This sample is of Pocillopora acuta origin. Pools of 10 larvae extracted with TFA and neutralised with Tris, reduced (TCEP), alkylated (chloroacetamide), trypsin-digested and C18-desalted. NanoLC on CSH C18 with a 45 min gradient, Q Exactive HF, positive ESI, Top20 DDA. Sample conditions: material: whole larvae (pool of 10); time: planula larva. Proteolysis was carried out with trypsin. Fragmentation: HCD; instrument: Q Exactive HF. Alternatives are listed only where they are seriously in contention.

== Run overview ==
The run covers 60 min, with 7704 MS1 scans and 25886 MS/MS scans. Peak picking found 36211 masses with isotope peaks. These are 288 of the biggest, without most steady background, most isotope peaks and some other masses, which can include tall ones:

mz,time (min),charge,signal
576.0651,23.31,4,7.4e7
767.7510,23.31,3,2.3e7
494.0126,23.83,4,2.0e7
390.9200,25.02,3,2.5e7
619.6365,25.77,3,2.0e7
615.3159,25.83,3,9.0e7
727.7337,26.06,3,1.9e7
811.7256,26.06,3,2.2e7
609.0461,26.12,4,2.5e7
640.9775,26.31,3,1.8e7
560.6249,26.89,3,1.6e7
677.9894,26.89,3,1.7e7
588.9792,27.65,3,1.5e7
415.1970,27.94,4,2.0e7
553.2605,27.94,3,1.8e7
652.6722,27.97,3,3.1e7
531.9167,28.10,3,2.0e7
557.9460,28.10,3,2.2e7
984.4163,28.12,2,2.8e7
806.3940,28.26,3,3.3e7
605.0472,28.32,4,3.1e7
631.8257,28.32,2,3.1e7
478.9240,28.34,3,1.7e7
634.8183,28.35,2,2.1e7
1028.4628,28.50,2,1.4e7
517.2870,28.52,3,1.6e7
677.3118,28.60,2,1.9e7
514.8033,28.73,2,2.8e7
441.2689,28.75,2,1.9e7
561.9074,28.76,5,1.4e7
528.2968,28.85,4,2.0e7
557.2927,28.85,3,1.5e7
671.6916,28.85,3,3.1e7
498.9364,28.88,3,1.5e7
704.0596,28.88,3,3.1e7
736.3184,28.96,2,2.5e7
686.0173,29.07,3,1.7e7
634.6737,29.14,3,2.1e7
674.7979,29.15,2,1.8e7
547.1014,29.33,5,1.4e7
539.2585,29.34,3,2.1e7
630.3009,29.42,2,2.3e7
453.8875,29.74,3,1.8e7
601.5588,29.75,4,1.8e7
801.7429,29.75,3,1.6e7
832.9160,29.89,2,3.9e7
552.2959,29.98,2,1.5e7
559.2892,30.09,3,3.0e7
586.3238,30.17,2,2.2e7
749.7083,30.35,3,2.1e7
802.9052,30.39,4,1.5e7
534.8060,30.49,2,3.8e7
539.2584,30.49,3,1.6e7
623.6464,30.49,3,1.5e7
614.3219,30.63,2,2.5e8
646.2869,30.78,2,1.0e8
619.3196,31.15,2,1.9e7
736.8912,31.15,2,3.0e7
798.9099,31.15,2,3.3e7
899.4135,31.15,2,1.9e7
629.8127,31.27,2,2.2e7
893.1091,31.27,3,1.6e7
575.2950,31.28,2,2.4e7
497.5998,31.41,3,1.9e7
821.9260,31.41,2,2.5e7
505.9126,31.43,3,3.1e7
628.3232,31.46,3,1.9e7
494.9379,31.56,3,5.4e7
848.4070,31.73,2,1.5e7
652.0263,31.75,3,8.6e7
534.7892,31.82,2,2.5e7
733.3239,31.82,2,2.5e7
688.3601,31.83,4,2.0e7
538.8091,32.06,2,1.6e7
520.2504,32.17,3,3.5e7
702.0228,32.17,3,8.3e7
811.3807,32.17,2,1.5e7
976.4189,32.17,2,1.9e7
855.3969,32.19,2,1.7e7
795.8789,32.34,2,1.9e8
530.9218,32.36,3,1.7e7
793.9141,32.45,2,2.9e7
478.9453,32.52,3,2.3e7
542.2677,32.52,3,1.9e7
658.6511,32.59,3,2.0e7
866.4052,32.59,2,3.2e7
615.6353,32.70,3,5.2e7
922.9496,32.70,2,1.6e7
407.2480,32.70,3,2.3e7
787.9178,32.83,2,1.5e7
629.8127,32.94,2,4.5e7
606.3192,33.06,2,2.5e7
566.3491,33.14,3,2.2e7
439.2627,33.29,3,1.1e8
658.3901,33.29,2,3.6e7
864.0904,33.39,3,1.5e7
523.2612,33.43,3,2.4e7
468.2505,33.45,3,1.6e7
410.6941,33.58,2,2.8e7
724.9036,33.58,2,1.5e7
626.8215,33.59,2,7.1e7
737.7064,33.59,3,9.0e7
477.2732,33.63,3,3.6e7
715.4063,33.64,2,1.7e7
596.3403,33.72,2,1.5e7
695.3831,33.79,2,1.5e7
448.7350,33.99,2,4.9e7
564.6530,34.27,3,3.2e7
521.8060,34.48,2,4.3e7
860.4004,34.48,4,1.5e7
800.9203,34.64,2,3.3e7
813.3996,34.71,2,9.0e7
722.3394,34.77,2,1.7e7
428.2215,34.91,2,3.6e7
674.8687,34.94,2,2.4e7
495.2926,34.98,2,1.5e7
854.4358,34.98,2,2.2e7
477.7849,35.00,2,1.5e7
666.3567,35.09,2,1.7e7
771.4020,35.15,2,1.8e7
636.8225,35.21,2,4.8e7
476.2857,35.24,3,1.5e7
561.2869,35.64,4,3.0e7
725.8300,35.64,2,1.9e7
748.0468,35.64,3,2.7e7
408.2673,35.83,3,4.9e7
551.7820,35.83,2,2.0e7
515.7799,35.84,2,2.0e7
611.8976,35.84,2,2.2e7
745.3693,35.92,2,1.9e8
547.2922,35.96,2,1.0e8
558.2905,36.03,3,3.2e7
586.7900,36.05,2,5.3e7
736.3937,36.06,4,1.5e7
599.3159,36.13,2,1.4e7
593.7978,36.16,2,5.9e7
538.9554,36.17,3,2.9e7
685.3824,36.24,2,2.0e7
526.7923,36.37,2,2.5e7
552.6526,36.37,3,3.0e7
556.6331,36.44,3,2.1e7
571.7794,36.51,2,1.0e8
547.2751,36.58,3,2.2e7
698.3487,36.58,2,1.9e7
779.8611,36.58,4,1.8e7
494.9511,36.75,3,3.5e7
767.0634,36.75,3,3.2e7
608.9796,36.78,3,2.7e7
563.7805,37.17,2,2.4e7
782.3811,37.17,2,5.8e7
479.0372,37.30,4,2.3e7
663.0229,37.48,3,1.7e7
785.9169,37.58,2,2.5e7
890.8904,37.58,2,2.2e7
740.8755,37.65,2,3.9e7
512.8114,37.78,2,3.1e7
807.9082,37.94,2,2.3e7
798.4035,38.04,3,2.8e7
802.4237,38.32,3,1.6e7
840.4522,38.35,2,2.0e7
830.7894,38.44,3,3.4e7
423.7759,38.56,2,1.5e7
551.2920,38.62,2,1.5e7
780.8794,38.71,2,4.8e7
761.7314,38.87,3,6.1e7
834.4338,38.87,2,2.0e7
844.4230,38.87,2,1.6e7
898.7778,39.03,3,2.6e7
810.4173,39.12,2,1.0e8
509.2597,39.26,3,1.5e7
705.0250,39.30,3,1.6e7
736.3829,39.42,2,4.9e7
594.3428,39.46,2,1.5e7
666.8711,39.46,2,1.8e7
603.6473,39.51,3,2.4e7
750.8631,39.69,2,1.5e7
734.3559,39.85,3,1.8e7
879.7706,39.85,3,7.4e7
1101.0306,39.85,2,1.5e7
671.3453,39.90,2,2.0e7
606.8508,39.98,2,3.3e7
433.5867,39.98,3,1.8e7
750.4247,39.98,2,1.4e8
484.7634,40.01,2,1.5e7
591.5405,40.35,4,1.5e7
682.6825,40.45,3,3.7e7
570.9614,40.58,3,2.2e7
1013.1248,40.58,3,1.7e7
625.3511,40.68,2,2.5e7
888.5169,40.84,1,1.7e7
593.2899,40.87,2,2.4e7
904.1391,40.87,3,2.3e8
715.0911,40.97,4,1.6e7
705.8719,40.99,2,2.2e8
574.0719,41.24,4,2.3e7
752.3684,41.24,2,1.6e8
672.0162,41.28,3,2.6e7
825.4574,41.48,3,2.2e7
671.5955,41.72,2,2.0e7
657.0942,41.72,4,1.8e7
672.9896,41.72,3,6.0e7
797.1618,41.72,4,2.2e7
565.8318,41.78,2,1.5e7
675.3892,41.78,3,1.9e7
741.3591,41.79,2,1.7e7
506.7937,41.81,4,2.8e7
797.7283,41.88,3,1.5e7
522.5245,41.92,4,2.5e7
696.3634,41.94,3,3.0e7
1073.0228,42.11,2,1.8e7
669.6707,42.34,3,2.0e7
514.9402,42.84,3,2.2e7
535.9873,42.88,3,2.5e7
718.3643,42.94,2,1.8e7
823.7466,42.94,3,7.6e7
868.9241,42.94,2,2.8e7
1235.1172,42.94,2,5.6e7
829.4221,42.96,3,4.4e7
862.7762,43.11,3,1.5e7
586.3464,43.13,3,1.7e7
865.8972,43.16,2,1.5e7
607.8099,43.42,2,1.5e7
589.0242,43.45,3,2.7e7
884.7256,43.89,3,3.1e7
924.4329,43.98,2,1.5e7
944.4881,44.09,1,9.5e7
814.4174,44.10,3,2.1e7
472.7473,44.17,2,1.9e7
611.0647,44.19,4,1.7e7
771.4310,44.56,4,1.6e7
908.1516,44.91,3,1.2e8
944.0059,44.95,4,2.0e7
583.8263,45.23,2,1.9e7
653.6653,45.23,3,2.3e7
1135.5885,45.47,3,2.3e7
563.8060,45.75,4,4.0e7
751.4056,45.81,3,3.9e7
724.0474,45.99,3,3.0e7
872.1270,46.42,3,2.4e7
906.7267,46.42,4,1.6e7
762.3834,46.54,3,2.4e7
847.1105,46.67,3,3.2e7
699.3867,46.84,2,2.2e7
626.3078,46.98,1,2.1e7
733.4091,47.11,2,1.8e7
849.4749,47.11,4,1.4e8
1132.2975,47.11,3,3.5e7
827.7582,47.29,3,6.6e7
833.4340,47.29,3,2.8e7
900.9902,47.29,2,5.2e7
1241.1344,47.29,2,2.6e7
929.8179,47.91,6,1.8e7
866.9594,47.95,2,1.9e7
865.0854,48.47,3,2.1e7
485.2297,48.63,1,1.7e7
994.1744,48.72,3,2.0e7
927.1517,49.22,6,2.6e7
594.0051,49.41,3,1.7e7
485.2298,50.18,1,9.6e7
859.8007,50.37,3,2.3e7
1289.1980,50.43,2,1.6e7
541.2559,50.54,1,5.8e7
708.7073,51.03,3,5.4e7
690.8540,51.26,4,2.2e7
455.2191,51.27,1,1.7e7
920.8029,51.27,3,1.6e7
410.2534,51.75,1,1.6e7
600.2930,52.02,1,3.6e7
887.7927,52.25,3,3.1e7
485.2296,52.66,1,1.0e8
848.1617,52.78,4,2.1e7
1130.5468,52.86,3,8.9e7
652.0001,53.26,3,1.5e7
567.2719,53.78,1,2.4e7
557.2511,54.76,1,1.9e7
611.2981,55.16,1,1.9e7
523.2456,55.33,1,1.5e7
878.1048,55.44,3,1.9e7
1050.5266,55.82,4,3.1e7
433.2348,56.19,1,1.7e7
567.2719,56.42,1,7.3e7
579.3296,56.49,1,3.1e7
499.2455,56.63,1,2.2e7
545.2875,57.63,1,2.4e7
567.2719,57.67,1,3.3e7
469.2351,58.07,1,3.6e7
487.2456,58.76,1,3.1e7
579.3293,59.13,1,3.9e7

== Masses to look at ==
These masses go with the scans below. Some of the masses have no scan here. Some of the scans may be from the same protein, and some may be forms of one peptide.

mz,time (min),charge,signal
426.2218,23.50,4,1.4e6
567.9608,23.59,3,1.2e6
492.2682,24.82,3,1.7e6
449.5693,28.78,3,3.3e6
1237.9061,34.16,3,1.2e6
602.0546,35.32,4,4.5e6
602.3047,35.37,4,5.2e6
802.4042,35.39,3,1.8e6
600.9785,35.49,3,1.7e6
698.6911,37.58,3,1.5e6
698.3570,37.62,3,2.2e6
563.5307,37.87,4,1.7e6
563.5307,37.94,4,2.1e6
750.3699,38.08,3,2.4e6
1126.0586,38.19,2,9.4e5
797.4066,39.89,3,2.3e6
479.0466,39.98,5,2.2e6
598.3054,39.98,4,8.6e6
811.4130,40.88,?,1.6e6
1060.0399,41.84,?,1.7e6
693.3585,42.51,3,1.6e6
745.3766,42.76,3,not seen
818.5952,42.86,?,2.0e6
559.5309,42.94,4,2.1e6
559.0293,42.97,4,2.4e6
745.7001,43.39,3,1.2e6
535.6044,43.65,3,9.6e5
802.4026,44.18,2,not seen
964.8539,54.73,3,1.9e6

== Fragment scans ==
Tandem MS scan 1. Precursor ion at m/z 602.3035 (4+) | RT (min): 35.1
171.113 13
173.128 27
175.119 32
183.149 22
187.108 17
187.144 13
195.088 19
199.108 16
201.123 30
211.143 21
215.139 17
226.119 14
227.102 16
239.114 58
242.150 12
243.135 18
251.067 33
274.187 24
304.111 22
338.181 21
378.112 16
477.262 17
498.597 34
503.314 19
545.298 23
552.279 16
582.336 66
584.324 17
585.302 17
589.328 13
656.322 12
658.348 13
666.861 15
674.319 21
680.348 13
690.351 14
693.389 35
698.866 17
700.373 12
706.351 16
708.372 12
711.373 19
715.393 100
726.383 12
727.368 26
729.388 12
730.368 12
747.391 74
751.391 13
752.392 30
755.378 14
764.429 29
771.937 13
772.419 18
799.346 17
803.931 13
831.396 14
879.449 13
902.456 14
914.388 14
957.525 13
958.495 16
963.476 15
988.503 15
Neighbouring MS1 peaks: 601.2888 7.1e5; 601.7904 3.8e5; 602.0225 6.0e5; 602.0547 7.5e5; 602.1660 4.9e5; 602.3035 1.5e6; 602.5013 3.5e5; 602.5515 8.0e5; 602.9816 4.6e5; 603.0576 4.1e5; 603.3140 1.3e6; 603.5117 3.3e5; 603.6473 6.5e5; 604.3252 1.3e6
Candidate: THVDCDKLPEM[+15.9949]DLSLFITRR with an M+1 precursor, probability 0.90
Protein: Peroxidase (PMEA_00003783, A0AAU9WDK4, Pocillopora meandrina)
Assignments: 175.12 [y1]; 239.11 [b2]; 338.18 [b3]; 498.60 [y12^3]; 503.31 [y8^2]; 690.35 [y11-NH3^2]; 698.87 [y11^2]; 715.39 [y12-CH4SO^2]; 747.39 [y12^2]; 771.94 [y13-CH4SO^2]; 799.35 [b7]; 803.93 [y13^2]

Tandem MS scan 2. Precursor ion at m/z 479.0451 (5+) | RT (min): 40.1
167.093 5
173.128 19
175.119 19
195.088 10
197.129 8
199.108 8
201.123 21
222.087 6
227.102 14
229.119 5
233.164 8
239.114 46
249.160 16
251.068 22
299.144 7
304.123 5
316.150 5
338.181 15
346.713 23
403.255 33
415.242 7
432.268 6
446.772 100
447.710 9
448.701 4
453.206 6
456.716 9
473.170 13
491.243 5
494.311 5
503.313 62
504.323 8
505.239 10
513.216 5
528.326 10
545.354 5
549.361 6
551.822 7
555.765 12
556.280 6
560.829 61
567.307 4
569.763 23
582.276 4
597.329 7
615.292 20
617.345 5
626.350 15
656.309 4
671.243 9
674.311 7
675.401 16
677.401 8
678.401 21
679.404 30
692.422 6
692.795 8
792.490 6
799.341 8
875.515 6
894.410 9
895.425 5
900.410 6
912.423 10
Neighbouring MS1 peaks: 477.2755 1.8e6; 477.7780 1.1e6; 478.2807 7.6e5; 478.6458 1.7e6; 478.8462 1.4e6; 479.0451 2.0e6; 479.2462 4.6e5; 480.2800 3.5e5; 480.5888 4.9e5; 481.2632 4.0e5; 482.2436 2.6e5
Candidate: THVDCDKLPEMDLSLFITRR with an M+2 precursor, probability 0.90
Protein: Peroxidase (PMEA_00003783, A0AAU9WDK4, Pocillopora meandrina)
Assignments: 173.13 [int(LS-CO)]; 175.12 [y1]; 199.11 [int(PE-CO)]; 201.12 [int(LS)]; 227.10 [int(PE)]; 229.12 [int(DL)]; 239.11 [b2]; 316.15 [int(DLS)]; 338.18 [b3]; 346.71 [y5^2]; 403.26 [y6^2]; 415.24 [y3-NH3]; 432.27 [y3]; 446.77 [y7^2]; 447.71 [b8-H2O^2]; 453.21 [b4]; 456.72 [b8^2]; 473.17 [int(PEMD)]; 494.31 [y8-H2O^2]; 503.31 [y8^2]; 505.24 [b9^2]; 528.33 [y4-NH3]; 545.35 [y4]; 551.82 [y9-H2O^2]; 560.83 [y9^2]; 569.76 [b10^2]; 617.35 [y10-H2O^2]; 626.35 [y10^2]; 671.24 [b6]; 675.40 [y5-NH3]; 692.42 [y5]; 692.80 [b12^2]; 799.34 [b7]; 875.52 [y7-NH3]; 894.41 [b8-H2O]; 912.42 [b8]

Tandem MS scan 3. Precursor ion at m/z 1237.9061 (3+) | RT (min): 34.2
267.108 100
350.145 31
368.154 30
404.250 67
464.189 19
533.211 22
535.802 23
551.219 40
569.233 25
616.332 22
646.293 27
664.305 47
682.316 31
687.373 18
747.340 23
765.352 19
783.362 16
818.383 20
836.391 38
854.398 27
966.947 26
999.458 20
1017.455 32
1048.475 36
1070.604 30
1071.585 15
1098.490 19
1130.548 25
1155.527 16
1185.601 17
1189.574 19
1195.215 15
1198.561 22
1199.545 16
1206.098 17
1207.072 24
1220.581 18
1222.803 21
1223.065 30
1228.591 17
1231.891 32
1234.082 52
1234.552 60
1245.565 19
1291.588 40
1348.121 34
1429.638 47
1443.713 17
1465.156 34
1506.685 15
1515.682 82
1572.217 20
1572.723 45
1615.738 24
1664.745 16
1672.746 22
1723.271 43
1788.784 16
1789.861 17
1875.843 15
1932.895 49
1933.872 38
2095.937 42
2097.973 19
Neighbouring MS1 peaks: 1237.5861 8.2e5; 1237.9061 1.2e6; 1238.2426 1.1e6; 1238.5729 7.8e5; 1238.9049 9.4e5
Candidate: unidentified

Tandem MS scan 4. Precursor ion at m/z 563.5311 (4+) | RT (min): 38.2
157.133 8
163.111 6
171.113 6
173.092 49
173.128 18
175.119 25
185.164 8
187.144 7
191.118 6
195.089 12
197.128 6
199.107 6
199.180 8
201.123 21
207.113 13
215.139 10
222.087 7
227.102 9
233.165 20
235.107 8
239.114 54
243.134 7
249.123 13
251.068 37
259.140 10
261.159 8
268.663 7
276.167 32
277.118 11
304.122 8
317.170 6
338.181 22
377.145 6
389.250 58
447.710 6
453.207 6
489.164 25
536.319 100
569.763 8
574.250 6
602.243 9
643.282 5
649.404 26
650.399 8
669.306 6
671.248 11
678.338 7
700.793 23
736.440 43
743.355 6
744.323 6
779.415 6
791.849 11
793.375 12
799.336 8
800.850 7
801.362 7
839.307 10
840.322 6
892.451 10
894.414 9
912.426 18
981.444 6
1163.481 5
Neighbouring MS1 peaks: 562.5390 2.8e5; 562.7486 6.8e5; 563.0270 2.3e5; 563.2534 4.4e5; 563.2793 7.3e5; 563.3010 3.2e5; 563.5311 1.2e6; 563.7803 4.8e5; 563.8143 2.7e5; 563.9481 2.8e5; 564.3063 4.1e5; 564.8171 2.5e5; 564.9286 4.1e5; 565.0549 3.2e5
Candidate: THVDCDKLPEM[+15.9949]DLSLFITR with an M+2 precursor, probability 0.90
Protein: Peroxidase (PMEA_00003783, A0AAU9WDK4, Pocillopora meandrina)
Assignments: 173.13 [int(LS-CO)]; 175.12 [y1]; 187.14 [int(IT-CO)]; 197.13 [int(IT-H2O)]; 199.11 [int(PE-CO)]; 201.12 [int(LS)]; 215.14 [int(IT)]; 227.10 [int(PE)]; 233.17 [int(LF-CO)]; 239.11 [b2]; 259.14 [y2-NH3]; 261.16 [int(LF)]; 268.66 [y4^2]; 276.17 [y2]; 338.18 [b3]; 389.25 [y3]; 447.71 [b8-H2O^2]; 453.21 [b4]; 489.16 [int(PEM[+15.9949]D)]; 536.32 [y4]; 569.76 [b10^2]; 643.28 [b11^2]; 649.40 [y5]; 671.25 [b6]; 700.79 [b12^2]; 736.44 [y6]; 791.85 [b14-H2O^2]; 799.34 [b7]; 800.85 [b14^2]; 894.41 [b8-H2O]; 912.43 [b8]

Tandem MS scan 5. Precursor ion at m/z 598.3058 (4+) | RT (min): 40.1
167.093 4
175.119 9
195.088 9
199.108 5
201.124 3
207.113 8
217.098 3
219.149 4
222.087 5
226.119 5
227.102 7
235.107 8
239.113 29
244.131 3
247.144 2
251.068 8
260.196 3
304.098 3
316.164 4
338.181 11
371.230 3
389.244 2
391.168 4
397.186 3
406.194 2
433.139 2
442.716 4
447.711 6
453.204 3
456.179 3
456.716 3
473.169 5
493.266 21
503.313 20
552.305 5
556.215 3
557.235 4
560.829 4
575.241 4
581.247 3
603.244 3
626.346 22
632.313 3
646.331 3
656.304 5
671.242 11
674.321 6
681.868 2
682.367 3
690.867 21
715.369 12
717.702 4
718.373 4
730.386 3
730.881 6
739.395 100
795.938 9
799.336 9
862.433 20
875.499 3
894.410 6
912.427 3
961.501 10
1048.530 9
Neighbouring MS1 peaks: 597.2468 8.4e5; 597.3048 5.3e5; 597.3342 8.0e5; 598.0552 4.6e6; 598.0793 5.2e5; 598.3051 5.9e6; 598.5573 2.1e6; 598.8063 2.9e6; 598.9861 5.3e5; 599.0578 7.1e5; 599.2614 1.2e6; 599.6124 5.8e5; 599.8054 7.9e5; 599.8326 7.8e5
Candidate: THVDCDKLPEMDLSLFITRR with an M+1 precursor, probability 0.90
Protein: Peroxidase (PMEA_00003783, A0AAU9WDK4, Pocillopora meandrina)
Assignments: 175.12 [y1]; 199.11 [int(PE-CO)]; 201.12 [int(LS)]; 227.10 [int(PE)]; 239.11 [b2]; 244.13 [int(DK)]; 338.18 [b3]; 391.17 [b7-H2O^2]; 433.14 [int(VDCD)]; 447.71 [b8-H2O^2]; 453.20 [b4]; 456.72 [b8^2]; 473.17 [int(PEMD)]; 493.27 [y12^3]; 503.31 [y8^2]; 556.22 [b5]; 560.83 [y9^2]; 626.35 [y10^2]; 646.33 [y16^3]; 671.24 [b6]; 681.87 [y11-H2O^2]; 682.37 [y11-H2O^2 M+1]; 690.87 [y11^2]; 717.70 [y18^3]; 730.39 [y12-H2O^2]; 730.88 [y12-NH3^2]; 739.40 [y12^2]; 795.94 [y13^2]; 799.34 [b7]; 875.50 [y7-NH3]; 894.41 [b8-H2O]; 912.43 [b8]

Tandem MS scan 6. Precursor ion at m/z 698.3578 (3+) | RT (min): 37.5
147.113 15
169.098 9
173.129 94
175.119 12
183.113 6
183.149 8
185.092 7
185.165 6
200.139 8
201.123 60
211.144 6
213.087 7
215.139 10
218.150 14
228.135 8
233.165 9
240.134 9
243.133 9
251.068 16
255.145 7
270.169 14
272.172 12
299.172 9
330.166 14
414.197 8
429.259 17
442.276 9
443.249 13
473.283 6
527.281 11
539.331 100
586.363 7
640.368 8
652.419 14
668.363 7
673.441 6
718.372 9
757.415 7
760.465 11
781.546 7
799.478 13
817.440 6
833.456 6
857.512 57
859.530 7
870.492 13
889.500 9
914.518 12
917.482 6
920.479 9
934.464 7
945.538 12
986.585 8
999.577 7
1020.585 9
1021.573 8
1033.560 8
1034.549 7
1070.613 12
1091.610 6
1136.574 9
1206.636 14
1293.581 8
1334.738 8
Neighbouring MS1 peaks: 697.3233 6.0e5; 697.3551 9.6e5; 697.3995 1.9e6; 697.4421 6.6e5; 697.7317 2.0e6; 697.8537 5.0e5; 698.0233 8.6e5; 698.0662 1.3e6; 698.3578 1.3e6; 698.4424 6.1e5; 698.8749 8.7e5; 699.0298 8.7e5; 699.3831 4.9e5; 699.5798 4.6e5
Candidate: ASVSKLICDNM[+15.9949]DFIPAVPR with an M+1 precursor, probability 0.90
Protein: Peroxidase (PMEA_00003783, A0AAU9WDK4, Pocillopora meandrina)
Assignments: 175.12 [y1]; 228.14 [b5-H2O^2]; 240.13 [b3-H2O]; 255.15 [y2-NH3]; 270.17 [y5^2]; 272.17 [y2]; 442.28 [y4]; 539.33 [y5]; 586.36 [b6]; 652.42 [y6]; 799.48 [y7]; 914.52 [y8]; 917.48 [b9]; 1293.58 [b12]

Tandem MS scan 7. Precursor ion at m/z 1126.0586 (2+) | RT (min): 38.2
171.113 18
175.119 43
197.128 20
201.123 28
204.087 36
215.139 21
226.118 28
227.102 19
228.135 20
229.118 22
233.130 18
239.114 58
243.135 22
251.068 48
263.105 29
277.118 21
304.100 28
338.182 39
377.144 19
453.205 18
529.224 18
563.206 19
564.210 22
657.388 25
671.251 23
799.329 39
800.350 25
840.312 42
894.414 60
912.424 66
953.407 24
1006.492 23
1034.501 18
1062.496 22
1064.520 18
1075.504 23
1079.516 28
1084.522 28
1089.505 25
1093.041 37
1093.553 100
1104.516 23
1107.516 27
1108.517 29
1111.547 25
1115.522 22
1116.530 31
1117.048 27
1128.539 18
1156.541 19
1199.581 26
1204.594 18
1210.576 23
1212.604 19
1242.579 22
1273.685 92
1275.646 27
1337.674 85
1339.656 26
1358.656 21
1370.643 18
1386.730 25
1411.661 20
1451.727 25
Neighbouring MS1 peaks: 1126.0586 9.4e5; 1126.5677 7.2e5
Candidate: THVDCDKLPEM[+15.9949]DLSLFITR with an M+2 precursor, probability 0.80
Protein: Peroxidase (PMEA_00003783, A0AAU9WDK4, Pocillopora meandrina), if the peptide is right
Assignments: 175.12 [y1]; 239.11 [b2]; 338.18 [b3]; 453.21 [b4]; 671.25 [b6]; 894.41 [b8-H2O]; 912.42 [b8]; 1116.53 [p-NH3^2]; 1273.69 [y11-CH4SO]; 1337.67 [y11]

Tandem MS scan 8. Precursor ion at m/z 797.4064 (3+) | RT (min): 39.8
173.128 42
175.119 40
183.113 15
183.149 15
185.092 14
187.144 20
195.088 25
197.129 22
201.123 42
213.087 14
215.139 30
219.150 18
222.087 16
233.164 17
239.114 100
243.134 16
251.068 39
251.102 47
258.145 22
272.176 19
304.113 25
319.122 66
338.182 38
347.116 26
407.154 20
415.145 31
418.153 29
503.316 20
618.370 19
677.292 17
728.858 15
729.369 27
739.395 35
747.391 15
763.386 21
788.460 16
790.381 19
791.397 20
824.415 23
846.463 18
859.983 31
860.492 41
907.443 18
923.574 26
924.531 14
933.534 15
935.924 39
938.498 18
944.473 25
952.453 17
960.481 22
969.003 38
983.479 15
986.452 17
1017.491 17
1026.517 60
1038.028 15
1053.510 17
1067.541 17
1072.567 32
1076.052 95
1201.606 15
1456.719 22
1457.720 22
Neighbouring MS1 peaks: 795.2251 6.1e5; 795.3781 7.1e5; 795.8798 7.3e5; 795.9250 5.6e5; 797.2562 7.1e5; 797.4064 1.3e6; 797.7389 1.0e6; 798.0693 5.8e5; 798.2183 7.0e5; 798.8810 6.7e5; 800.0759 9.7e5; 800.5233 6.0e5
Candidate: THVDCDKLPEMDLSLFITRR with an M+1 precursor, probability 0.90
Protein: Peroxidase (PMEA_00003783, A0AAU9WDK4, Pocillopora meandrina)
Assignments: 175.12 [y1]; 239.11 [b2]; 338.18 [b3]; 503.32 [y8^2]; 739.40 [y12^2]; 763.39 [y19^3]; 791.40 [p-NH3^3]; 859.98 [y14^2]; 860.49 [y14^2 M+1]; 960.48 [y16-NH3^2]; 969.00 [y16^2]; 1026.52 [y17^2]; 1067.54 [y18-NH3^2]; 1076.05 [y18^2]

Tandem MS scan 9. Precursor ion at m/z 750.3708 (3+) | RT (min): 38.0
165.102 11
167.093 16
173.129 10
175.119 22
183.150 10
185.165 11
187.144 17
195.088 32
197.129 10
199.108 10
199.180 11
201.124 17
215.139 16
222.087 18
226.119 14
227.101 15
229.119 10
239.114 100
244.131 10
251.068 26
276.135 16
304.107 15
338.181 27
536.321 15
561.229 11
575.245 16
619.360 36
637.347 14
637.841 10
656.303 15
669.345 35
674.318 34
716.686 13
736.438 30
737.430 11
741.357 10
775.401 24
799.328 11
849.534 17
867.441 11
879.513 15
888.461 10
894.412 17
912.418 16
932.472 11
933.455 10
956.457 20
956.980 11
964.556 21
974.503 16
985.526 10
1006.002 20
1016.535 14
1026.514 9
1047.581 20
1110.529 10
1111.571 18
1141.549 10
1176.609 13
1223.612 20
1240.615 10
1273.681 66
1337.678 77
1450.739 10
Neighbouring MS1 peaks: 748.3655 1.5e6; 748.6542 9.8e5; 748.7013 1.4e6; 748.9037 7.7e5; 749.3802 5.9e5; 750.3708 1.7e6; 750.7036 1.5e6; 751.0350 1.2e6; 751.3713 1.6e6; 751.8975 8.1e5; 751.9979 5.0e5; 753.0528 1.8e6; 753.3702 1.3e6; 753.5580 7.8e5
Candidate: THVDCDKLPEM[+15.9949]DLSLFITR, probability 0.90
Protein: Peroxidase (PMEA_00003783, A0AAU9WDK4, Pocillopora meandrina)
Assignments: 173.13 [int(LS-CO)]; 175.12 [y1]; 187.14 [int(IT-CO)]; 197.13 [int(IT-H2O)]; 199.11 [int(PE-CO)]; 201.12 [int(LS)]; 215.14 [int(IT)]; 227.10 [int(PE)]; 229.12 [int(DL)]; 239.11 [b2]; 244.13 [int(DK)]; 338.18 [b3]; 536.32 [y4]; 637.35 [y11-CH4SO^2]; 669.35 [y11^2]; 716.69 [y18^3]; 736.44 [y6]; 799.33 [b7]; 849.53 [y7]; 894.41 [b8-H2O]; 912.42 [b8]; 956.46 [y16^2]; 964.56 [y8]; 1006.00 [y17^2]; 1047.58 [y9-CH4SO]; 1111.57 [y9]; 1223.61 [y10-NH3]; 1240.62 [y10]; 1273.68 [y11-CH4SO]; 1337.68 [y11]; 1450.74 [y12]

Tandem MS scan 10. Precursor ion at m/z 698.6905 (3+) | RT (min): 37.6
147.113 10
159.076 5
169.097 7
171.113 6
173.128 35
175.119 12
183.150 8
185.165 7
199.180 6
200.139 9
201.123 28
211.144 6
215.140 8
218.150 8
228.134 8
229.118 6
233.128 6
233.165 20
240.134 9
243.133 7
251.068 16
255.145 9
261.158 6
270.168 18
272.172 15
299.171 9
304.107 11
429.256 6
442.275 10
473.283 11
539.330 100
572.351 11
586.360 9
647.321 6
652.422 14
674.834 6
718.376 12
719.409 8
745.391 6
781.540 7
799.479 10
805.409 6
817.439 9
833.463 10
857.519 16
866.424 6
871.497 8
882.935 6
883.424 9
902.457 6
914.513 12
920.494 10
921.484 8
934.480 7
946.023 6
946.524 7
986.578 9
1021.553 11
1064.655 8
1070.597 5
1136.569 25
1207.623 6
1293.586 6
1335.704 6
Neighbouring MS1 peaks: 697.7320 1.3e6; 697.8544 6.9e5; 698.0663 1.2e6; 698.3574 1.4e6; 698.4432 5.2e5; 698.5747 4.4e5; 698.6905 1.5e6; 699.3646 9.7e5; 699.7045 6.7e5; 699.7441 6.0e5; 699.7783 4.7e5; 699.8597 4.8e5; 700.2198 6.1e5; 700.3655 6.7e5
Candidate: ASVSKLICDNM[+15.9949]DFIPAVPR with an M+2 precursor, probability 0.90
Protein: Peroxidase (PMEA_00003783, A0AAU9WDK4, Pocillopora meandrina)
Assignments: 159.08 [b2]; 175.12 [y1]; 228.13 [b5-H2O^2]; 240.13 [b3-H2O]; 255.15 [y2-NH3]; 270.17 [y5^2]; 272.17 [y2]; 442.28 [y4]; 539.33 [y5]; 586.36 [b6]; 652.42 [y6]; 799.48 [y7]; 914.51 [y8]; 1293.59 [b12]

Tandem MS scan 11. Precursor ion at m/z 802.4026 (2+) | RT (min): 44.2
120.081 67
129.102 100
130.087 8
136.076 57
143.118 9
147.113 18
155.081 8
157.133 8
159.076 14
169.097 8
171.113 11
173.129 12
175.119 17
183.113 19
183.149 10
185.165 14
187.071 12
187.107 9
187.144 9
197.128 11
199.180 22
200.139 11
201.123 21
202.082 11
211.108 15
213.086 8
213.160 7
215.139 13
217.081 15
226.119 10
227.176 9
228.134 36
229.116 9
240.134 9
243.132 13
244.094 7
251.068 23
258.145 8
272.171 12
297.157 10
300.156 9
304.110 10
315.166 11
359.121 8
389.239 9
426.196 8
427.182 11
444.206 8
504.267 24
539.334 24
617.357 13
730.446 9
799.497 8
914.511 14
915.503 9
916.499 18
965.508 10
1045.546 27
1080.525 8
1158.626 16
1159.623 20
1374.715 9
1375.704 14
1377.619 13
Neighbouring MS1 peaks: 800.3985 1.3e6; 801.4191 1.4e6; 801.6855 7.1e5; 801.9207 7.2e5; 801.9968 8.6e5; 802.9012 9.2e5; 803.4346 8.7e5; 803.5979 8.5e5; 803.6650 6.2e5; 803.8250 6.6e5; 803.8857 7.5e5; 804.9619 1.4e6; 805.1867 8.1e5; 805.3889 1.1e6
Candidate: LICDNMDFIPAVPR, probability 0.90
Protein: Peroxidase (PMEA_00003783, A0AAU9WDK4, Pocillopora meandrina)
Assignments: 120.08 [imm(F)]; 175.12 [y1]; 199.18 [a2]; 227.18 [b2]; 272.17 [y2]; 539.33 [y5]; 799.50 [y7]; 914.51 [y8]; 1045.55 [y9]; 1377.62 [y12]
Probably co-isolated: LNSELEDALIDLEK [z=2] - 147.11 [y1]; 228.13 [b2]; 315.17 [b3]; 389.24 [y3]; 504.27 [y4]; 916.50 [y8]; 1158.63 [y10]

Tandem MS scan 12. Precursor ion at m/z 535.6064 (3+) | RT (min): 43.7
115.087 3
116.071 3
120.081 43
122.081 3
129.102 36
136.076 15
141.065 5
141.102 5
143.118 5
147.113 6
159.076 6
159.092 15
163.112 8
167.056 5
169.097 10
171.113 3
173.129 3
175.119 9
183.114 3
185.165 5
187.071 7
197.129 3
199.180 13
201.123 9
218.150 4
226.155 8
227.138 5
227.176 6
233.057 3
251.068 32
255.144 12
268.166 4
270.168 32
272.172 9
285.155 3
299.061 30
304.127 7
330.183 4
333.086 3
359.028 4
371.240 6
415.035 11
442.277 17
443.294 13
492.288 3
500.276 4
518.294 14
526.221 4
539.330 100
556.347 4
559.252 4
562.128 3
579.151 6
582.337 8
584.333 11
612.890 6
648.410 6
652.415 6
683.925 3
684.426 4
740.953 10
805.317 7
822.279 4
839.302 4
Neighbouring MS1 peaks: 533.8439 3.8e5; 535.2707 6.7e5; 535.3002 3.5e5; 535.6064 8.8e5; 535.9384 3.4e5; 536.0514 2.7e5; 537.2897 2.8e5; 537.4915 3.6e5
Candidate: LICDNMDFIPAVPR with an M+1 precursor, probability 0.90
Protein: Peroxidase (PMEA_00003783, A0AAU9WDK4, Pocillopora meandrina)
Assignments: 120.08 [imm(F)]; 141.10 [int(PA-CO)]; 143.12 [int(AV-CO)]; 169.10 [int(PA)]; 171.11 [int(AV)]; 175.12 [y1]; 197.13 [int(VP)]; 199.18 [a2]; 227.18 [b2]; 255.14 [y2-NH3]; 268.17 [int(PAV)]; 270.17 [y5^2]; 272.17 [y2]; 330.18 [b3]; 333.09 [int(CDN)]; 371.24 [y3]; 442.28 [y4]; 539.33 [y5]; 559.25 [b5]; 652.42 [y6]; 805.32 [b7]

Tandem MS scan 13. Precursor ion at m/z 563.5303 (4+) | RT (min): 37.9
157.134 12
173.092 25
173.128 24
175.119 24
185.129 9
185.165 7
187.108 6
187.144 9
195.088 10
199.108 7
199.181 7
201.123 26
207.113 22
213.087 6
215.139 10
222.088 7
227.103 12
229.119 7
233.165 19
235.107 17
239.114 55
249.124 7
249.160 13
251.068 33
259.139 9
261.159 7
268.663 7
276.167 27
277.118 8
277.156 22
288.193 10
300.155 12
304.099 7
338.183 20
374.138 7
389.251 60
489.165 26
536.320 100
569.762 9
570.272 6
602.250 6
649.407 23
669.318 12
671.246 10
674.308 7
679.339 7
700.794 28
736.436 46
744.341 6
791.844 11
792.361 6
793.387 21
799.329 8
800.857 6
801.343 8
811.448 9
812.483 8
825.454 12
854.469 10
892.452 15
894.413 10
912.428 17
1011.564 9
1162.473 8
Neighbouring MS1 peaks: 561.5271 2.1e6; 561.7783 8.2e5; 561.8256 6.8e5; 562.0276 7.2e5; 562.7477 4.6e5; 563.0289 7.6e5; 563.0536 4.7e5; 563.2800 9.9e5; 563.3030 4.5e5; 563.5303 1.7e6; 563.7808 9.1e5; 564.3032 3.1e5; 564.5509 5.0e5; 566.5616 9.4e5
Candidate: THVDCDKLPEM[+15.9949]DLSLFITR with an M+2 precursor, probability 0.90
Protein: Peroxidase (PMEA_00003783, A0AAU9WDK4, Pocillopora meandrina)
Assignments: 173.13 [int(LS-CO)]; 175.12 [y1]; 187.14 [int(IT-CO)]; 199.11 [int(PE-CO)]; 201.12 [int(LS)]; 215.14 [int(IT)]; 227.10 [int(PE)]; 229.12 [int(DL)]; 233.17 [int(LF-CO)]; 239.11 [b2]; 259.14 [y2-NH3]; 261.16 [int(LF)]; 268.66 [y4^2]; 276.17 [y2]; 338.18 [b3]; 374.14 [int(PEM[+15.9949])]; 389.25 [y3]; 489.17 [int(PEM[+15.9949]D)]; 536.32 [y4]; 569.76 [b10^2]; 602.25 [int(PEM[+15.9949]DL)]; 649.41 [y5]; 671.25 [b6]; 700.79 [b12^2]; 736.44 [y6]; 791.84 [b14-H2O^2]; 800.86 [b14^2]; 894.41 [b8-H2O]; 912.43 [b8]

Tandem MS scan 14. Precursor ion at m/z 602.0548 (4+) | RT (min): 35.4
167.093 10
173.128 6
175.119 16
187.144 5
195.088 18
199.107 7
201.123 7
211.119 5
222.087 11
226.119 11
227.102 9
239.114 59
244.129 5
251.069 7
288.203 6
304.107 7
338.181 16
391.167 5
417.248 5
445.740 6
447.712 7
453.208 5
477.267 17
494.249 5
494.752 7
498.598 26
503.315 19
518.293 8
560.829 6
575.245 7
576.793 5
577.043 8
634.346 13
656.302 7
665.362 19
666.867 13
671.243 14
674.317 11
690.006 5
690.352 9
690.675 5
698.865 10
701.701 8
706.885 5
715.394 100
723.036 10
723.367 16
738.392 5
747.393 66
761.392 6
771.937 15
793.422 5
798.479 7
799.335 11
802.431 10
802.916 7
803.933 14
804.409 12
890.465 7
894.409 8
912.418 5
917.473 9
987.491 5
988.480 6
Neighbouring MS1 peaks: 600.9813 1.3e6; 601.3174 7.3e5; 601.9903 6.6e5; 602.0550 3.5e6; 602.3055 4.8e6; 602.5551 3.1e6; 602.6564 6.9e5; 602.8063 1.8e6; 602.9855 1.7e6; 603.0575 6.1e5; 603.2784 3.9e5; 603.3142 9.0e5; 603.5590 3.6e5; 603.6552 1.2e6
Relative to scan 9, the neutral mass is about 156.10 Da heavier. Shared peaks include scan 9's b2, b3, b7, b8 and y1. Shifted by that mass, divided by the ion's charge: that scan's y11^2 to 747.39 (y12^2 here).
Candidate: THVDCDKLPEM[+15.9949]DLSLFITRR, probability 0.90
Protein: Peroxidase (PMEA_00003783, A0AAU9WDK4, Pocillopora meandrina)
Assignments: 173.13 [int(LS-CO)]; 175.12 [y1]; 199.11 [int(PE-CO)]; 201.12 [int(LS)]; 211.12 [a2]; 227.10 [int(PE)]; 239.11 [b2]; 244.13 [int(DK)]; 338.18 [b3]; 391.17 [b7-H2O^2]; 447.71 [b8-H2O^2]; 453.21 [b4]; 498.60 [y12^3]; 503.32 [y8^2]; 560.83 [y9^2]; 576.79 [y19^4]; 577.04 [y19^4 M+1]; 634.35 [y10^2]; 666.87 [y11-CH4SO^2]; 671.24 [b6]; 690.01 [y17^3]; 690.35 [y11-NH3^2]; 698.87 [y11^2]; 715.39 [y12-CH4SO^2]; 723.04 [y18^3]; 723.37 [y18^3 M+1]; 738.39 [y12-H2O^2]; 747.39 [y12^2]; 771.94 [y13-CH4SO^2]; 799.34 [b7]; 803.93 [y13^2]; 894.41 [b8-H2O]; 912.42 [b8]
Probably co-isolated: LKNLFGEDPQFTIER [z=3] - 417.25 [y3]; 518.29 [y4]; 665.36 [y5]; 793.42 [y6]; 917.47 [b8]

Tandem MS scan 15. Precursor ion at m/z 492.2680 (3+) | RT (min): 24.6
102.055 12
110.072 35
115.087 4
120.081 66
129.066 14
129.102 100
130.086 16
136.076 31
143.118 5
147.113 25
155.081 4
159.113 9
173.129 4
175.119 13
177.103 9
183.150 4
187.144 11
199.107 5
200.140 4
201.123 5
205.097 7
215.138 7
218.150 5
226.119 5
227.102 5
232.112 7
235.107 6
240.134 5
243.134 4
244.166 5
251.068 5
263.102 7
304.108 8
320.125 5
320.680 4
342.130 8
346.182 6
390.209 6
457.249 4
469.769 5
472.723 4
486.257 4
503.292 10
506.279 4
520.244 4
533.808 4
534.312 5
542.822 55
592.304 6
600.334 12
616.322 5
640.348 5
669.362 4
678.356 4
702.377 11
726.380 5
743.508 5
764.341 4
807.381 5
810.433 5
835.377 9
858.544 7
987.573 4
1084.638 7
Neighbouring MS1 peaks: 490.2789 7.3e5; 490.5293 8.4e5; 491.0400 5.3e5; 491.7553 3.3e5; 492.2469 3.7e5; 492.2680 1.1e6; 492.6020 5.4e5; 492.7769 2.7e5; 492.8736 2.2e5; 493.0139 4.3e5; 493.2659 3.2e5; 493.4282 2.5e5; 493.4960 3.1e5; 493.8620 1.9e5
Candidate: AGFDPEDIKNLKK, probability 0.99
Protein: Peroxidase (PMEA_00003783, A0AAU9WDK4, Pocillopora meandrina)
Assignments: 102.06 [imm(E)]; 120.08 [imm(F)]; 129.07 [b2]; 129.10 [y1-H2O]; 130.09 [y1-NH3]; 147.11 [y1]; 320.13 [int(GFD)]; 342.13 [int(DPE)]; 486.26 [int(EDIK)]; 534.31 [y9-NH3^2]; 542.82 [y9^2]; 600.33 [y10^2]; 702.38 [y12^2]; 743.51 [y6]; 858.54 [y7]; 987.57 [y8]; 1084.64 [y9]

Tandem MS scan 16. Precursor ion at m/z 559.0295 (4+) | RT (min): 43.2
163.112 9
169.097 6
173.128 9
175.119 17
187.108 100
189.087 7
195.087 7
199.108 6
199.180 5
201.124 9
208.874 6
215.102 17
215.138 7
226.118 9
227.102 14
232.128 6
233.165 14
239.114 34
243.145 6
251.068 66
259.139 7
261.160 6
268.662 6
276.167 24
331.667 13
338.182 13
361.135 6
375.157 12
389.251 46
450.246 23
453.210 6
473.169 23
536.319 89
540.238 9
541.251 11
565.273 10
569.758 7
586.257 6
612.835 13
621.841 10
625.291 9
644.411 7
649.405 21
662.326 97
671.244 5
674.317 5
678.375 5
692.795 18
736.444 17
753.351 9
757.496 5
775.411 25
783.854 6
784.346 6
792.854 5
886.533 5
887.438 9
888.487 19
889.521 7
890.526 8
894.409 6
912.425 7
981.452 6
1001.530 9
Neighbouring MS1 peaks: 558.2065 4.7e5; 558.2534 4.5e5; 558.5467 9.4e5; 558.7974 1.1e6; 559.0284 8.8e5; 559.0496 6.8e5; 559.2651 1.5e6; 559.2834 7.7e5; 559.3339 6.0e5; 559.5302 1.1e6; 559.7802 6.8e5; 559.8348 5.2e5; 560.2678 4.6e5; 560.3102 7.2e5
Compared with scan 9, the neutral mass is about 16.00 Da lighter. Shared peaks include that scan's b2, b3, b8, y1 and y4.
Candidate: THVDCDKLPEMDLSLFITR, probability 0.90
Protein: Peroxidase (PMEA_00003783, A0AAU9WDK4, Pocillopora meandrina)
Assignments: 175.12 [y1]; 239.11 [b2]; 259.14 [y2-NH3]; 268.66 [y4^2]; 276.17 [y2]; 338.18 [b3]; 389.25 [y3]; 453.21 [b4]; 473.17 [int(PEMD)]; 536.32 [y4]; 569.76 [b10^2]; 586.26 [int(PEMDL)]; 649.41 [y5]; 671.24 [b6]; 692.80 [b12^2]; 783.85 [b14-H2O^2]; 784.35 [b14-NH3^2]; 792.85 [b14^2]; 894.41 [b8-H2O]; 912.43 [b8]

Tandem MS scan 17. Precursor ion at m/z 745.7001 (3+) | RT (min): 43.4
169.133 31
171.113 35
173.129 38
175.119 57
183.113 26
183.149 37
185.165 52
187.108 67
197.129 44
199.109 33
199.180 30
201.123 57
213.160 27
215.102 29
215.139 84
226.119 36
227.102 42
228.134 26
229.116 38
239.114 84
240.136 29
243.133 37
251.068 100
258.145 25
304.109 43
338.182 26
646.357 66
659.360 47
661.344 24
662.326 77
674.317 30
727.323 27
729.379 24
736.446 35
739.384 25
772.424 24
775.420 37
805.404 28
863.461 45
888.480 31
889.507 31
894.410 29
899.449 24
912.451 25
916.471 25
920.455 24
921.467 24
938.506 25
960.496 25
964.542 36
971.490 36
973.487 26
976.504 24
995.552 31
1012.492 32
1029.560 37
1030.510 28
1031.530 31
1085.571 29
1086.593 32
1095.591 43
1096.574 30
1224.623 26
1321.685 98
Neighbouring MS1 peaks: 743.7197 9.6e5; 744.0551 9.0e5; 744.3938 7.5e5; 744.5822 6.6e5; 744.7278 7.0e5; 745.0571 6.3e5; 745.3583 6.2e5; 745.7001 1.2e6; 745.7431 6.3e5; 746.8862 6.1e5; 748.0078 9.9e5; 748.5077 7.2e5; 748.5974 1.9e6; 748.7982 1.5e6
Candidate: THVDCDKLPEMDLSLFITR with an M+2 precursor, probability 0.90
Protein: Peroxidase (PMEA_00003783, A0AAU9WDK4, Pocillopora meandrina)
Assignments: 175.12 [y1]; 239.11 [b2]; 338.18 [b3]; 661.34 [y11^2]; 736.45 [y6]; 894.41 [b8-H2O]; 964.54 [y8]; 1095.59 [y9]; 1224.62 [y10]; 1321.69 [y11]

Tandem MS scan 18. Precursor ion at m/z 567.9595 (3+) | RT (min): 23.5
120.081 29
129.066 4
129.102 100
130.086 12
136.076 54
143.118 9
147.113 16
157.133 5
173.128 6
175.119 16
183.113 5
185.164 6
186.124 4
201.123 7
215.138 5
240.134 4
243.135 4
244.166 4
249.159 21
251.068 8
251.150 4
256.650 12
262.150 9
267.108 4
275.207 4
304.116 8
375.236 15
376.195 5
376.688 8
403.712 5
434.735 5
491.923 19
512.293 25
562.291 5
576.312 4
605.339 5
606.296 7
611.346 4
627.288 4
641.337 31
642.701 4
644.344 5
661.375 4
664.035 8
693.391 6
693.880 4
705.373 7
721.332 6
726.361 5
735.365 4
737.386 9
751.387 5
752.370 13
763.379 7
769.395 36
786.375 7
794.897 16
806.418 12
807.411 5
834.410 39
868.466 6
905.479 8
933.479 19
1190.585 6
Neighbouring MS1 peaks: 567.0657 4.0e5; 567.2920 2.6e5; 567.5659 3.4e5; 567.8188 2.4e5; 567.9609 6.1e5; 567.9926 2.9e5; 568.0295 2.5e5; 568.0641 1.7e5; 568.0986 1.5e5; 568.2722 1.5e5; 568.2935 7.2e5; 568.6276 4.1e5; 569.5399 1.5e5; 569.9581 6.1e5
Candidate: IDGRFSSAVQEHLSR, probability 0.99
Protein: Peroxidase (PMEA_00003783, A0AAU9WDK4, Pocillopora meandrina)
Assignments: 120.08 [imm(F)]; 175.12 [y1]; 201.12 [a2]; 251.15 [int(HL)]; 256.65 [y4^2]; 262.15 [y2]; 267.11 [int(EH)]; 375.24 [y3]; 376.20 [y6-H2O^2]; 376.69 [y6-NH3^2]; 434.74 [y7^2]; 491.92 [y13^3]; 512.29 [y4]; 562.29 [p-NH3^3]; 641.34 [y5]; 737.39 [y13^2]; 751.39 [y6-H2O]; 752.37 [y6-NH3]; 763.38 [b7]; 769.40 [y6]; 786.38 [y14-NH3^2]; 794.90 [y14^2]; 806.42 [a8]; 834.41 [b8]; 868.47 [y7]; 905.48 [a9]; 933.48 [b9]; 1190.59 [b11]

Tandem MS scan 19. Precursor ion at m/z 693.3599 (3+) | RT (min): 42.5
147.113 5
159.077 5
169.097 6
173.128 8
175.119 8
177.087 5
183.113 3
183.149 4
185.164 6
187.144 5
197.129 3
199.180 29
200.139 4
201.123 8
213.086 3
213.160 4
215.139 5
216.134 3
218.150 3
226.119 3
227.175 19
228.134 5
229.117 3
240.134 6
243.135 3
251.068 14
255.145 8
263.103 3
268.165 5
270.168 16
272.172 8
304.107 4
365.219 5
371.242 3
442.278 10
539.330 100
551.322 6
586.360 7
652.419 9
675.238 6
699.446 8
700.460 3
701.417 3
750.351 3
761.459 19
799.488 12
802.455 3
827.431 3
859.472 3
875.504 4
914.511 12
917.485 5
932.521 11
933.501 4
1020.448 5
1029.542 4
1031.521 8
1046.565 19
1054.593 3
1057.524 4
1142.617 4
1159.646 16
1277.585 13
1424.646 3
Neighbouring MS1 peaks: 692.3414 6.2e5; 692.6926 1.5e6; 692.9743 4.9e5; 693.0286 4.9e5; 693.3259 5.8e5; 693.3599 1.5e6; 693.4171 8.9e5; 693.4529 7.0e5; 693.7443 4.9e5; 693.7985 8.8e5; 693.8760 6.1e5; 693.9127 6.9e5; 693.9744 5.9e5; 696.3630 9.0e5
Candidate: ASVSKLICDNMDFIPAVPR with an M+2 precursor, probability 0.90
Protein: Peroxidase (PMEA_00003783, A0AAU9WDK4, Pocillopora meandrina)
Assignments: 159.08 [b2]; 169.10 [int(PA)]; 175.12 [y1]; 197.13 [int(VP)]; 199.18 [int(LI-CO)]; 216.13 [int(SK)]; 227.18 [int(LI)]; 228.13 [b5-H2O^2]; 240.13 [b3-H2O]; 255.15 [y2-NH3]; 263.10 [int(DF)]; 268.17 [int(PAV)]; 270.17 [y5^2]; 272.17 [y2]; 365.22 [int(PAVP)]; 371.24 [y3]; 442.28 [y4]; 539.33 [y5]; 586.36 [b6]; 652.42 [y6]; 699.45 [b7]; 799.49 [y7]; 802.46 [b8]; 914.51 [y8]; 917.49 [b9]; 1031.52 [b10]; 1277.59 [b12]; 1424.65 [b13]

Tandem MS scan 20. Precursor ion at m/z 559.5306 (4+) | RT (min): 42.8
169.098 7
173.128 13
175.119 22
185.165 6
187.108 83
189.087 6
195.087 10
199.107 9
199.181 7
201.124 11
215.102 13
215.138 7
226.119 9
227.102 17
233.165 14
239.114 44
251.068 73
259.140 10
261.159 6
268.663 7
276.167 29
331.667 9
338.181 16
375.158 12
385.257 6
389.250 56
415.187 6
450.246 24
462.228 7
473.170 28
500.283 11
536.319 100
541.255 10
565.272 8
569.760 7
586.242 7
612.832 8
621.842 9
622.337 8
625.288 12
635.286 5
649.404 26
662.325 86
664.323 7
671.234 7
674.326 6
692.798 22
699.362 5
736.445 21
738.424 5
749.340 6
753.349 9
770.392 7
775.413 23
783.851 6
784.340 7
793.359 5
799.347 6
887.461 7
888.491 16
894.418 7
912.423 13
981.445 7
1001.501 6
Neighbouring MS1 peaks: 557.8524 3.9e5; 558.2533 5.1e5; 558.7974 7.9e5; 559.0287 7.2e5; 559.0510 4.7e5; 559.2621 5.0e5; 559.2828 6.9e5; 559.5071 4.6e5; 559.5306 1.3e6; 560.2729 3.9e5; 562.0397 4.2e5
Candidate: THVDCDKLPEMDLSLFITR with an M+2 precursor, probability 0.90
Protein: Peroxidase (PMEA_00003783, A0AAU9WDK4, Pocillopora meandrina)
Assignments: 175.12 [y1]; 239.11 [b2]; 259.14 [y2-NH3]; 268.66 [y4^2]; 276.17 [y2]; 338.18 [b3]; 389.25 [y3]; 473.17 [int(PEMD)]; 536.32 [y4]; 569.76 [b10^2]; 635.29 [b11^2]; 649.40 [y5]; 692.80 [b12^2]; 749.34 [b13^2]; 783.85 [b14-H2O^2]; 784.34 [b14-NH3^2]; 799.35 [b7]; 894.42 [b8-H2O]; 912.42 [b8]

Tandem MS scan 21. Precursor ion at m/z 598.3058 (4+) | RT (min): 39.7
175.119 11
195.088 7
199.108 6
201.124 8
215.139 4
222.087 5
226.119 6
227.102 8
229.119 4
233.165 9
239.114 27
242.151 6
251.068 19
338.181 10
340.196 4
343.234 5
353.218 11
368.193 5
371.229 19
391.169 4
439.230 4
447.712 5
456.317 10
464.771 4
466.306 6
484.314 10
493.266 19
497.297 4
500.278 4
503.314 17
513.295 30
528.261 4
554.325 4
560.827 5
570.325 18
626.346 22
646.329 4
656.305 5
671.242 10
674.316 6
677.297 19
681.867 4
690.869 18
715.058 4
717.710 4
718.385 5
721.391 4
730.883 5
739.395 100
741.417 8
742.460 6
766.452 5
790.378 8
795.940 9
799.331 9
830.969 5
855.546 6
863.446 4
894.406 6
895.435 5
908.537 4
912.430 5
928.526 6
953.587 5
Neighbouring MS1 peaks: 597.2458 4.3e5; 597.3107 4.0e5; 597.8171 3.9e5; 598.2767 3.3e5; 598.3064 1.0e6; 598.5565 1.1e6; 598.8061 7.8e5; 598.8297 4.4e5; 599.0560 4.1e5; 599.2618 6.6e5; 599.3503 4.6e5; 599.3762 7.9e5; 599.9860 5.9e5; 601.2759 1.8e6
Candidate: THVDCDKLPEMDLSLFITRR with an M+1 precursor, probability 0.90
Protein: Peroxidase (PMEA_00003783, A0AAU9WDK4, Pocillopora meandrina)
Assignments: 175.12 [y1]; 199.11 [int(PE-CO)]; 201.12 [int(LS)]; 215.14 [int(IT)]; 227.10 [int(PE)]; 229.12 [int(DL)]; 239.11 [b2]; 338.18 [b3]; 391.17 [b7-H2O^2]; 447.71 [b8-H2O^2]; 493.27 [y12^3]; 503.31 [y8^2]; 560.83 [y9^2]; 626.35 [y10^2]; 671.24 [b6]; 681.87 [y11-H2O^2]; 690.87 [y11^2]; 717.71 [y18^3]; 730.88 [y12-NH3^2]; 739.40 [y12^2]; 795.94 [y13^2]; 799.33 [b7]; 894.41 [b8-H2O]; 912.43 [b8]

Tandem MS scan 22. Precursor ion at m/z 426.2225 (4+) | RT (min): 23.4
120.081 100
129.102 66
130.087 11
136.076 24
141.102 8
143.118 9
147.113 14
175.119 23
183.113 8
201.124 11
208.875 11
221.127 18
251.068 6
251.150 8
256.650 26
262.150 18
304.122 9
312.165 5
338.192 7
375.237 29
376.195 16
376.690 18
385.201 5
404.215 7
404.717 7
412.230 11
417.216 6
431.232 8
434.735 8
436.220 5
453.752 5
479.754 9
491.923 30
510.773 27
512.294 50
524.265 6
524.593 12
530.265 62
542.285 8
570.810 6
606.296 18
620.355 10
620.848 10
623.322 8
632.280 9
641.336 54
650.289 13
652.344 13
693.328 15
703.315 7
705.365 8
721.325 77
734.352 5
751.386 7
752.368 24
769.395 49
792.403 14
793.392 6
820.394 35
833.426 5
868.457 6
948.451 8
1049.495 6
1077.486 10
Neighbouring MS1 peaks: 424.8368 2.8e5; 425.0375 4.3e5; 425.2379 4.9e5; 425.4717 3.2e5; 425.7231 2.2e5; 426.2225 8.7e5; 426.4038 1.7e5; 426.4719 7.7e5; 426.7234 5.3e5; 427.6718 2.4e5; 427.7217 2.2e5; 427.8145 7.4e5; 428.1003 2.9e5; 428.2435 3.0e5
Same neutral mass as scan 18, in a different charge state and at about the same time. Recurring here: that scan's y3, y4, y4^2, y5, y6, y7, y7^2 and y13^3.
Candidate: IDGRFSSAVQEHLSR, probability 0.99
Protein: Peroxidase (PMEA_00003783, A0AAU9WDK4, Pocillopora meandrina)
Assignments: 120.08 [imm(F)]; 175.12 [y1]; 201.12 [a2]; 251.15 [int(HL)]; 256.65 [y4^2]; 262.15 [y2]; 312.17 [y5-H2O^2]; 375.24 [y3]; 376.20 [y6-H2O^2]; 376.69 [y6-NH3^2]; 385.20 [y6^2]; 434.74 [y7^2]; 491.92 [y13^3]; 512.29 [y4]; 530.27 [y14^3]; 623.32 [y5-H2O]; 641.34 [y5]; 751.39 [y6-H2O]; 752.37 [y6-NH3]; 769.40 [y6]; 868.46 [y7]

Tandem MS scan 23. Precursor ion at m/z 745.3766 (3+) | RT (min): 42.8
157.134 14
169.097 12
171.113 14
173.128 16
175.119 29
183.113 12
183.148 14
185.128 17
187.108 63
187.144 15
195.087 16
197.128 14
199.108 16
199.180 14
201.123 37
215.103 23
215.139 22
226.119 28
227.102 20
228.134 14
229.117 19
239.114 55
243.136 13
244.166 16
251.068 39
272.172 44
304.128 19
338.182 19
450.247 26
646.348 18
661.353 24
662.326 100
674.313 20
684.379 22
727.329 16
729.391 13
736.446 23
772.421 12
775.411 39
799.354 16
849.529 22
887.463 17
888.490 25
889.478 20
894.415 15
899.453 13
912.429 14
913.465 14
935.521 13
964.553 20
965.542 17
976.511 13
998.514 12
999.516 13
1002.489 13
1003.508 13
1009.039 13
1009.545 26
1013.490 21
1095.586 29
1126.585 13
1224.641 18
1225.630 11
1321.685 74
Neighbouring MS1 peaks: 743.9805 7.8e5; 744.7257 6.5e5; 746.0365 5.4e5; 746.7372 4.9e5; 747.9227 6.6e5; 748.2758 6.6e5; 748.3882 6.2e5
Candidate: THVDCDKLPEMDLSLFITR with an M+1 precursor, probability 0.90
Protein: Peroxidase (PMEA_00003783, A0AAU9WDK4, Pocillopora meandrina)
Assignments: 175.12 [y1]; 239.11 [b2]; 338.18 [b3]; 661.35 [y11^2]; 736.45 [y6]; 799.35 [b7]; 849.53 [y7]; 894.42 [b8-H2O]; 912.43 [b8]; 964.55 [y8]; 1095.59 [y9]; 1224.64 [y10]; 1321.69 [y11]

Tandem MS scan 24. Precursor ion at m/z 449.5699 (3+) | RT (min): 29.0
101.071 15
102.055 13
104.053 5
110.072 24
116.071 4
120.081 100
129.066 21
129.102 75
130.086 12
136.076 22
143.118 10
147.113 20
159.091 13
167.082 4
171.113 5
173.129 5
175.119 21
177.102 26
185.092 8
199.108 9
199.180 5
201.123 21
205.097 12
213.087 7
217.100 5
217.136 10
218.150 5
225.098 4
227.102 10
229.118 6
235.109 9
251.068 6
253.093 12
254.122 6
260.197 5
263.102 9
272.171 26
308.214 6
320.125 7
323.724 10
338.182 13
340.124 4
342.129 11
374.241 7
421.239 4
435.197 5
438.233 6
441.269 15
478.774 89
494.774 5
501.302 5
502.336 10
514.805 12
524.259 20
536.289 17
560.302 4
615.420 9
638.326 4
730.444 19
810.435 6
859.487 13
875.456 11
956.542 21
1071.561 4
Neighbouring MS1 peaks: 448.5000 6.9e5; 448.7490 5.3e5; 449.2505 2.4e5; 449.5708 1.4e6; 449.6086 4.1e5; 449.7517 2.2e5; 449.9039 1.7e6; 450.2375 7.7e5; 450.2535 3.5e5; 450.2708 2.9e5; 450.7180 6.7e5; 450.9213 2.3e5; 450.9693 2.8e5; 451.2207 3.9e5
Compared with scan 15, this peptide measures about 128.09 Da lighter. Shared peaks include that scan's b2 and y1. Moved by the same mass, divided by the ion's charge: scan 15's y6 to 615.42 (y5 here), y7 to 730.44 (y6 here), y8 to 859.49 (y7 here), y9 to 956.54 (y8 here), y9^2 to 478.77 (y8^2 here).
Candidate: AGFDPEDIKNLK, probability 0.99
Protein: Peroxidase (PMEA_00003783, A0AAU9WDK4, Pocillopora meandrina)
Assignments: 101.07 [a2]; 102.06 [imm(E)]; 120.08 [imm(F)]; 129.07 [b2]; 129.10 [y1-H2O]; 130.09 [y1-NH3]; 147.11 [y1]; 177.10 [int(GF-CO)]; 185.09 [int(DP-CO)]; 199.11 [int(PE-CO)]; 201.12 [int(DI-CO)]; 205.10 [int(GF)]; 213.09 [int(DP)]; 227.10 [int(PE)]; 229.12 [int(DI)]; 235.11 [int(FD-CO)]; 260.20 [y2]; 263.10 [int(FD)]; 308.21 [y5^2]; 320.13 [int(GFD)]; 342.13 [int(DPE)]; 374.24 [y3]; 421.24 [y7-H2O^2]; 478.77 [y8^2]; 502.34 [y4]; 536.29 [y9^2]; 615.42 [y5]; 730.44 [y6]; 859.49 [y7]; 956.54 [y8]; 1071.56 [y9]

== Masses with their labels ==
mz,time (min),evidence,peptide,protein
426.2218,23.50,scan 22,IDGRFSSAVQEHLSR,Peroxidase (A0AAU9WDK4)
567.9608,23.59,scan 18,IDGRFSSAVQEHLSR,Peroxidase (A0AAU9WDK4)
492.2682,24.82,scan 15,AGFDPEDIKNLKK,Peroxidase (A0AAU9WDK4)
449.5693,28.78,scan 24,AGFDPEDIKNLK,Peroxidase (A0AAU9WDK4)
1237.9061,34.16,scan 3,unlabelled,-
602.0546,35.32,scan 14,THVDCDKLPEM[+15.9949]DLSLFITRR,Peroxidase (A0AAU9WDK4)
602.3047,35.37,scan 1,THVDCDKLPEM[+15.9949]DLSLFITRR with an M+1 precursor,Peroxidase (A0AAU9WDK4)
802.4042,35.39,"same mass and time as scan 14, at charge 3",THVDCDKLPEM[+15.9949]DLSLFITRR,Peroxidase (A0AAU9WDK4)
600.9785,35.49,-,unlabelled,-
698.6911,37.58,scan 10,ASVSKLICDNM[+15.9949]DFIPAVPR with an M+2 precursor,Peroxidase (A0AAU9WDK4)
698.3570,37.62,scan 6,ASVSKLICDNM[+15.9949]DFIPAVPR with an M+1 precursor,Peroxidase (A0AAU9WDK4)
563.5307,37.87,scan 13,THVDCDKLPEM[+15.9949]DLSLFITR with an M+2 precursor,Peroxidase (A0AAU9WDK4)
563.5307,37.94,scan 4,THVDCDKLPEM[+15.9949]DLSLFITR with an M+2 precursor,Peroxidase (A0AAU9WDK4)
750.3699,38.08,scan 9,THVDCDKLPEM[+15.9949]DLSLFITR,Peroxidase (A0AAU9WDK4)
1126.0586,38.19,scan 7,THVDCDKLPEM[+15.9949]DLSLFITR with an M+2 precursor (uncertain),"Peroxidase (A0AAU9WDK4), if the peptide is right"
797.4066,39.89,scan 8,THVDCDKLPEMDLSLFITRR with an M+1 precursor,Peroxidase (A0AAU9WDK4)
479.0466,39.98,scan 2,THVDCDKLPEMDLSLFITRR with an M+2 precursor,Peroxidase (A0AAU9WDK4)
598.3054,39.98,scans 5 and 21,THVDCDKLPEMDLSLFITRR with an M+1 precursor,Peroxidase (A0AAU9WDK4)
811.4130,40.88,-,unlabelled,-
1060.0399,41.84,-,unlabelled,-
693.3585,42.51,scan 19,ASVSKLICDNMDFIPAVPR with an M+2 precursor,Peroxidase (A0AAU9WDK4)
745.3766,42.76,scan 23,THVDCDKLPEMDLSLFITR with an M+1 precursor,Peroxidase (A0AAU9WDK4)
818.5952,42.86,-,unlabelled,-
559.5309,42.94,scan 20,THVDCDKLPEMDLSLFITR with an M+2 precursor,Peroxidase (A0AAU9WDK4)
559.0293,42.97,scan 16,THVDCDKLPEMDLSLFITR,Peroxidase (A0AAU9WDK4)
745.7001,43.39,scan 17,THVDCDKLPEMDLSLFITR with an M+2 precursor,Peroxidase (A0AAU9WDK4)
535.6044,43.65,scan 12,LICDNMDFIPAVPR with an M+1 precursor,Peroxidase (A0AAU9WDK4)
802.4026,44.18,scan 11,LICDNMDFIPAVPR,Peroxidase (A0AAU9WDK4)
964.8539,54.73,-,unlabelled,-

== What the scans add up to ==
- Scans 1, 2, 4, 5, 6, 8, 9, 10, 11, 12, 13, 14, 15, 16, 17, 18, 19, 20, 21, 22, 23 and 24: 7 peptides of Peroxidase (PMEA_00003783, A0AAU9WDK4, Pocillopora meandrina). These scans cover residues 577-591, 639-651, 726-744 and 752-771 of its 801 residues. Scan 7 may belong here too.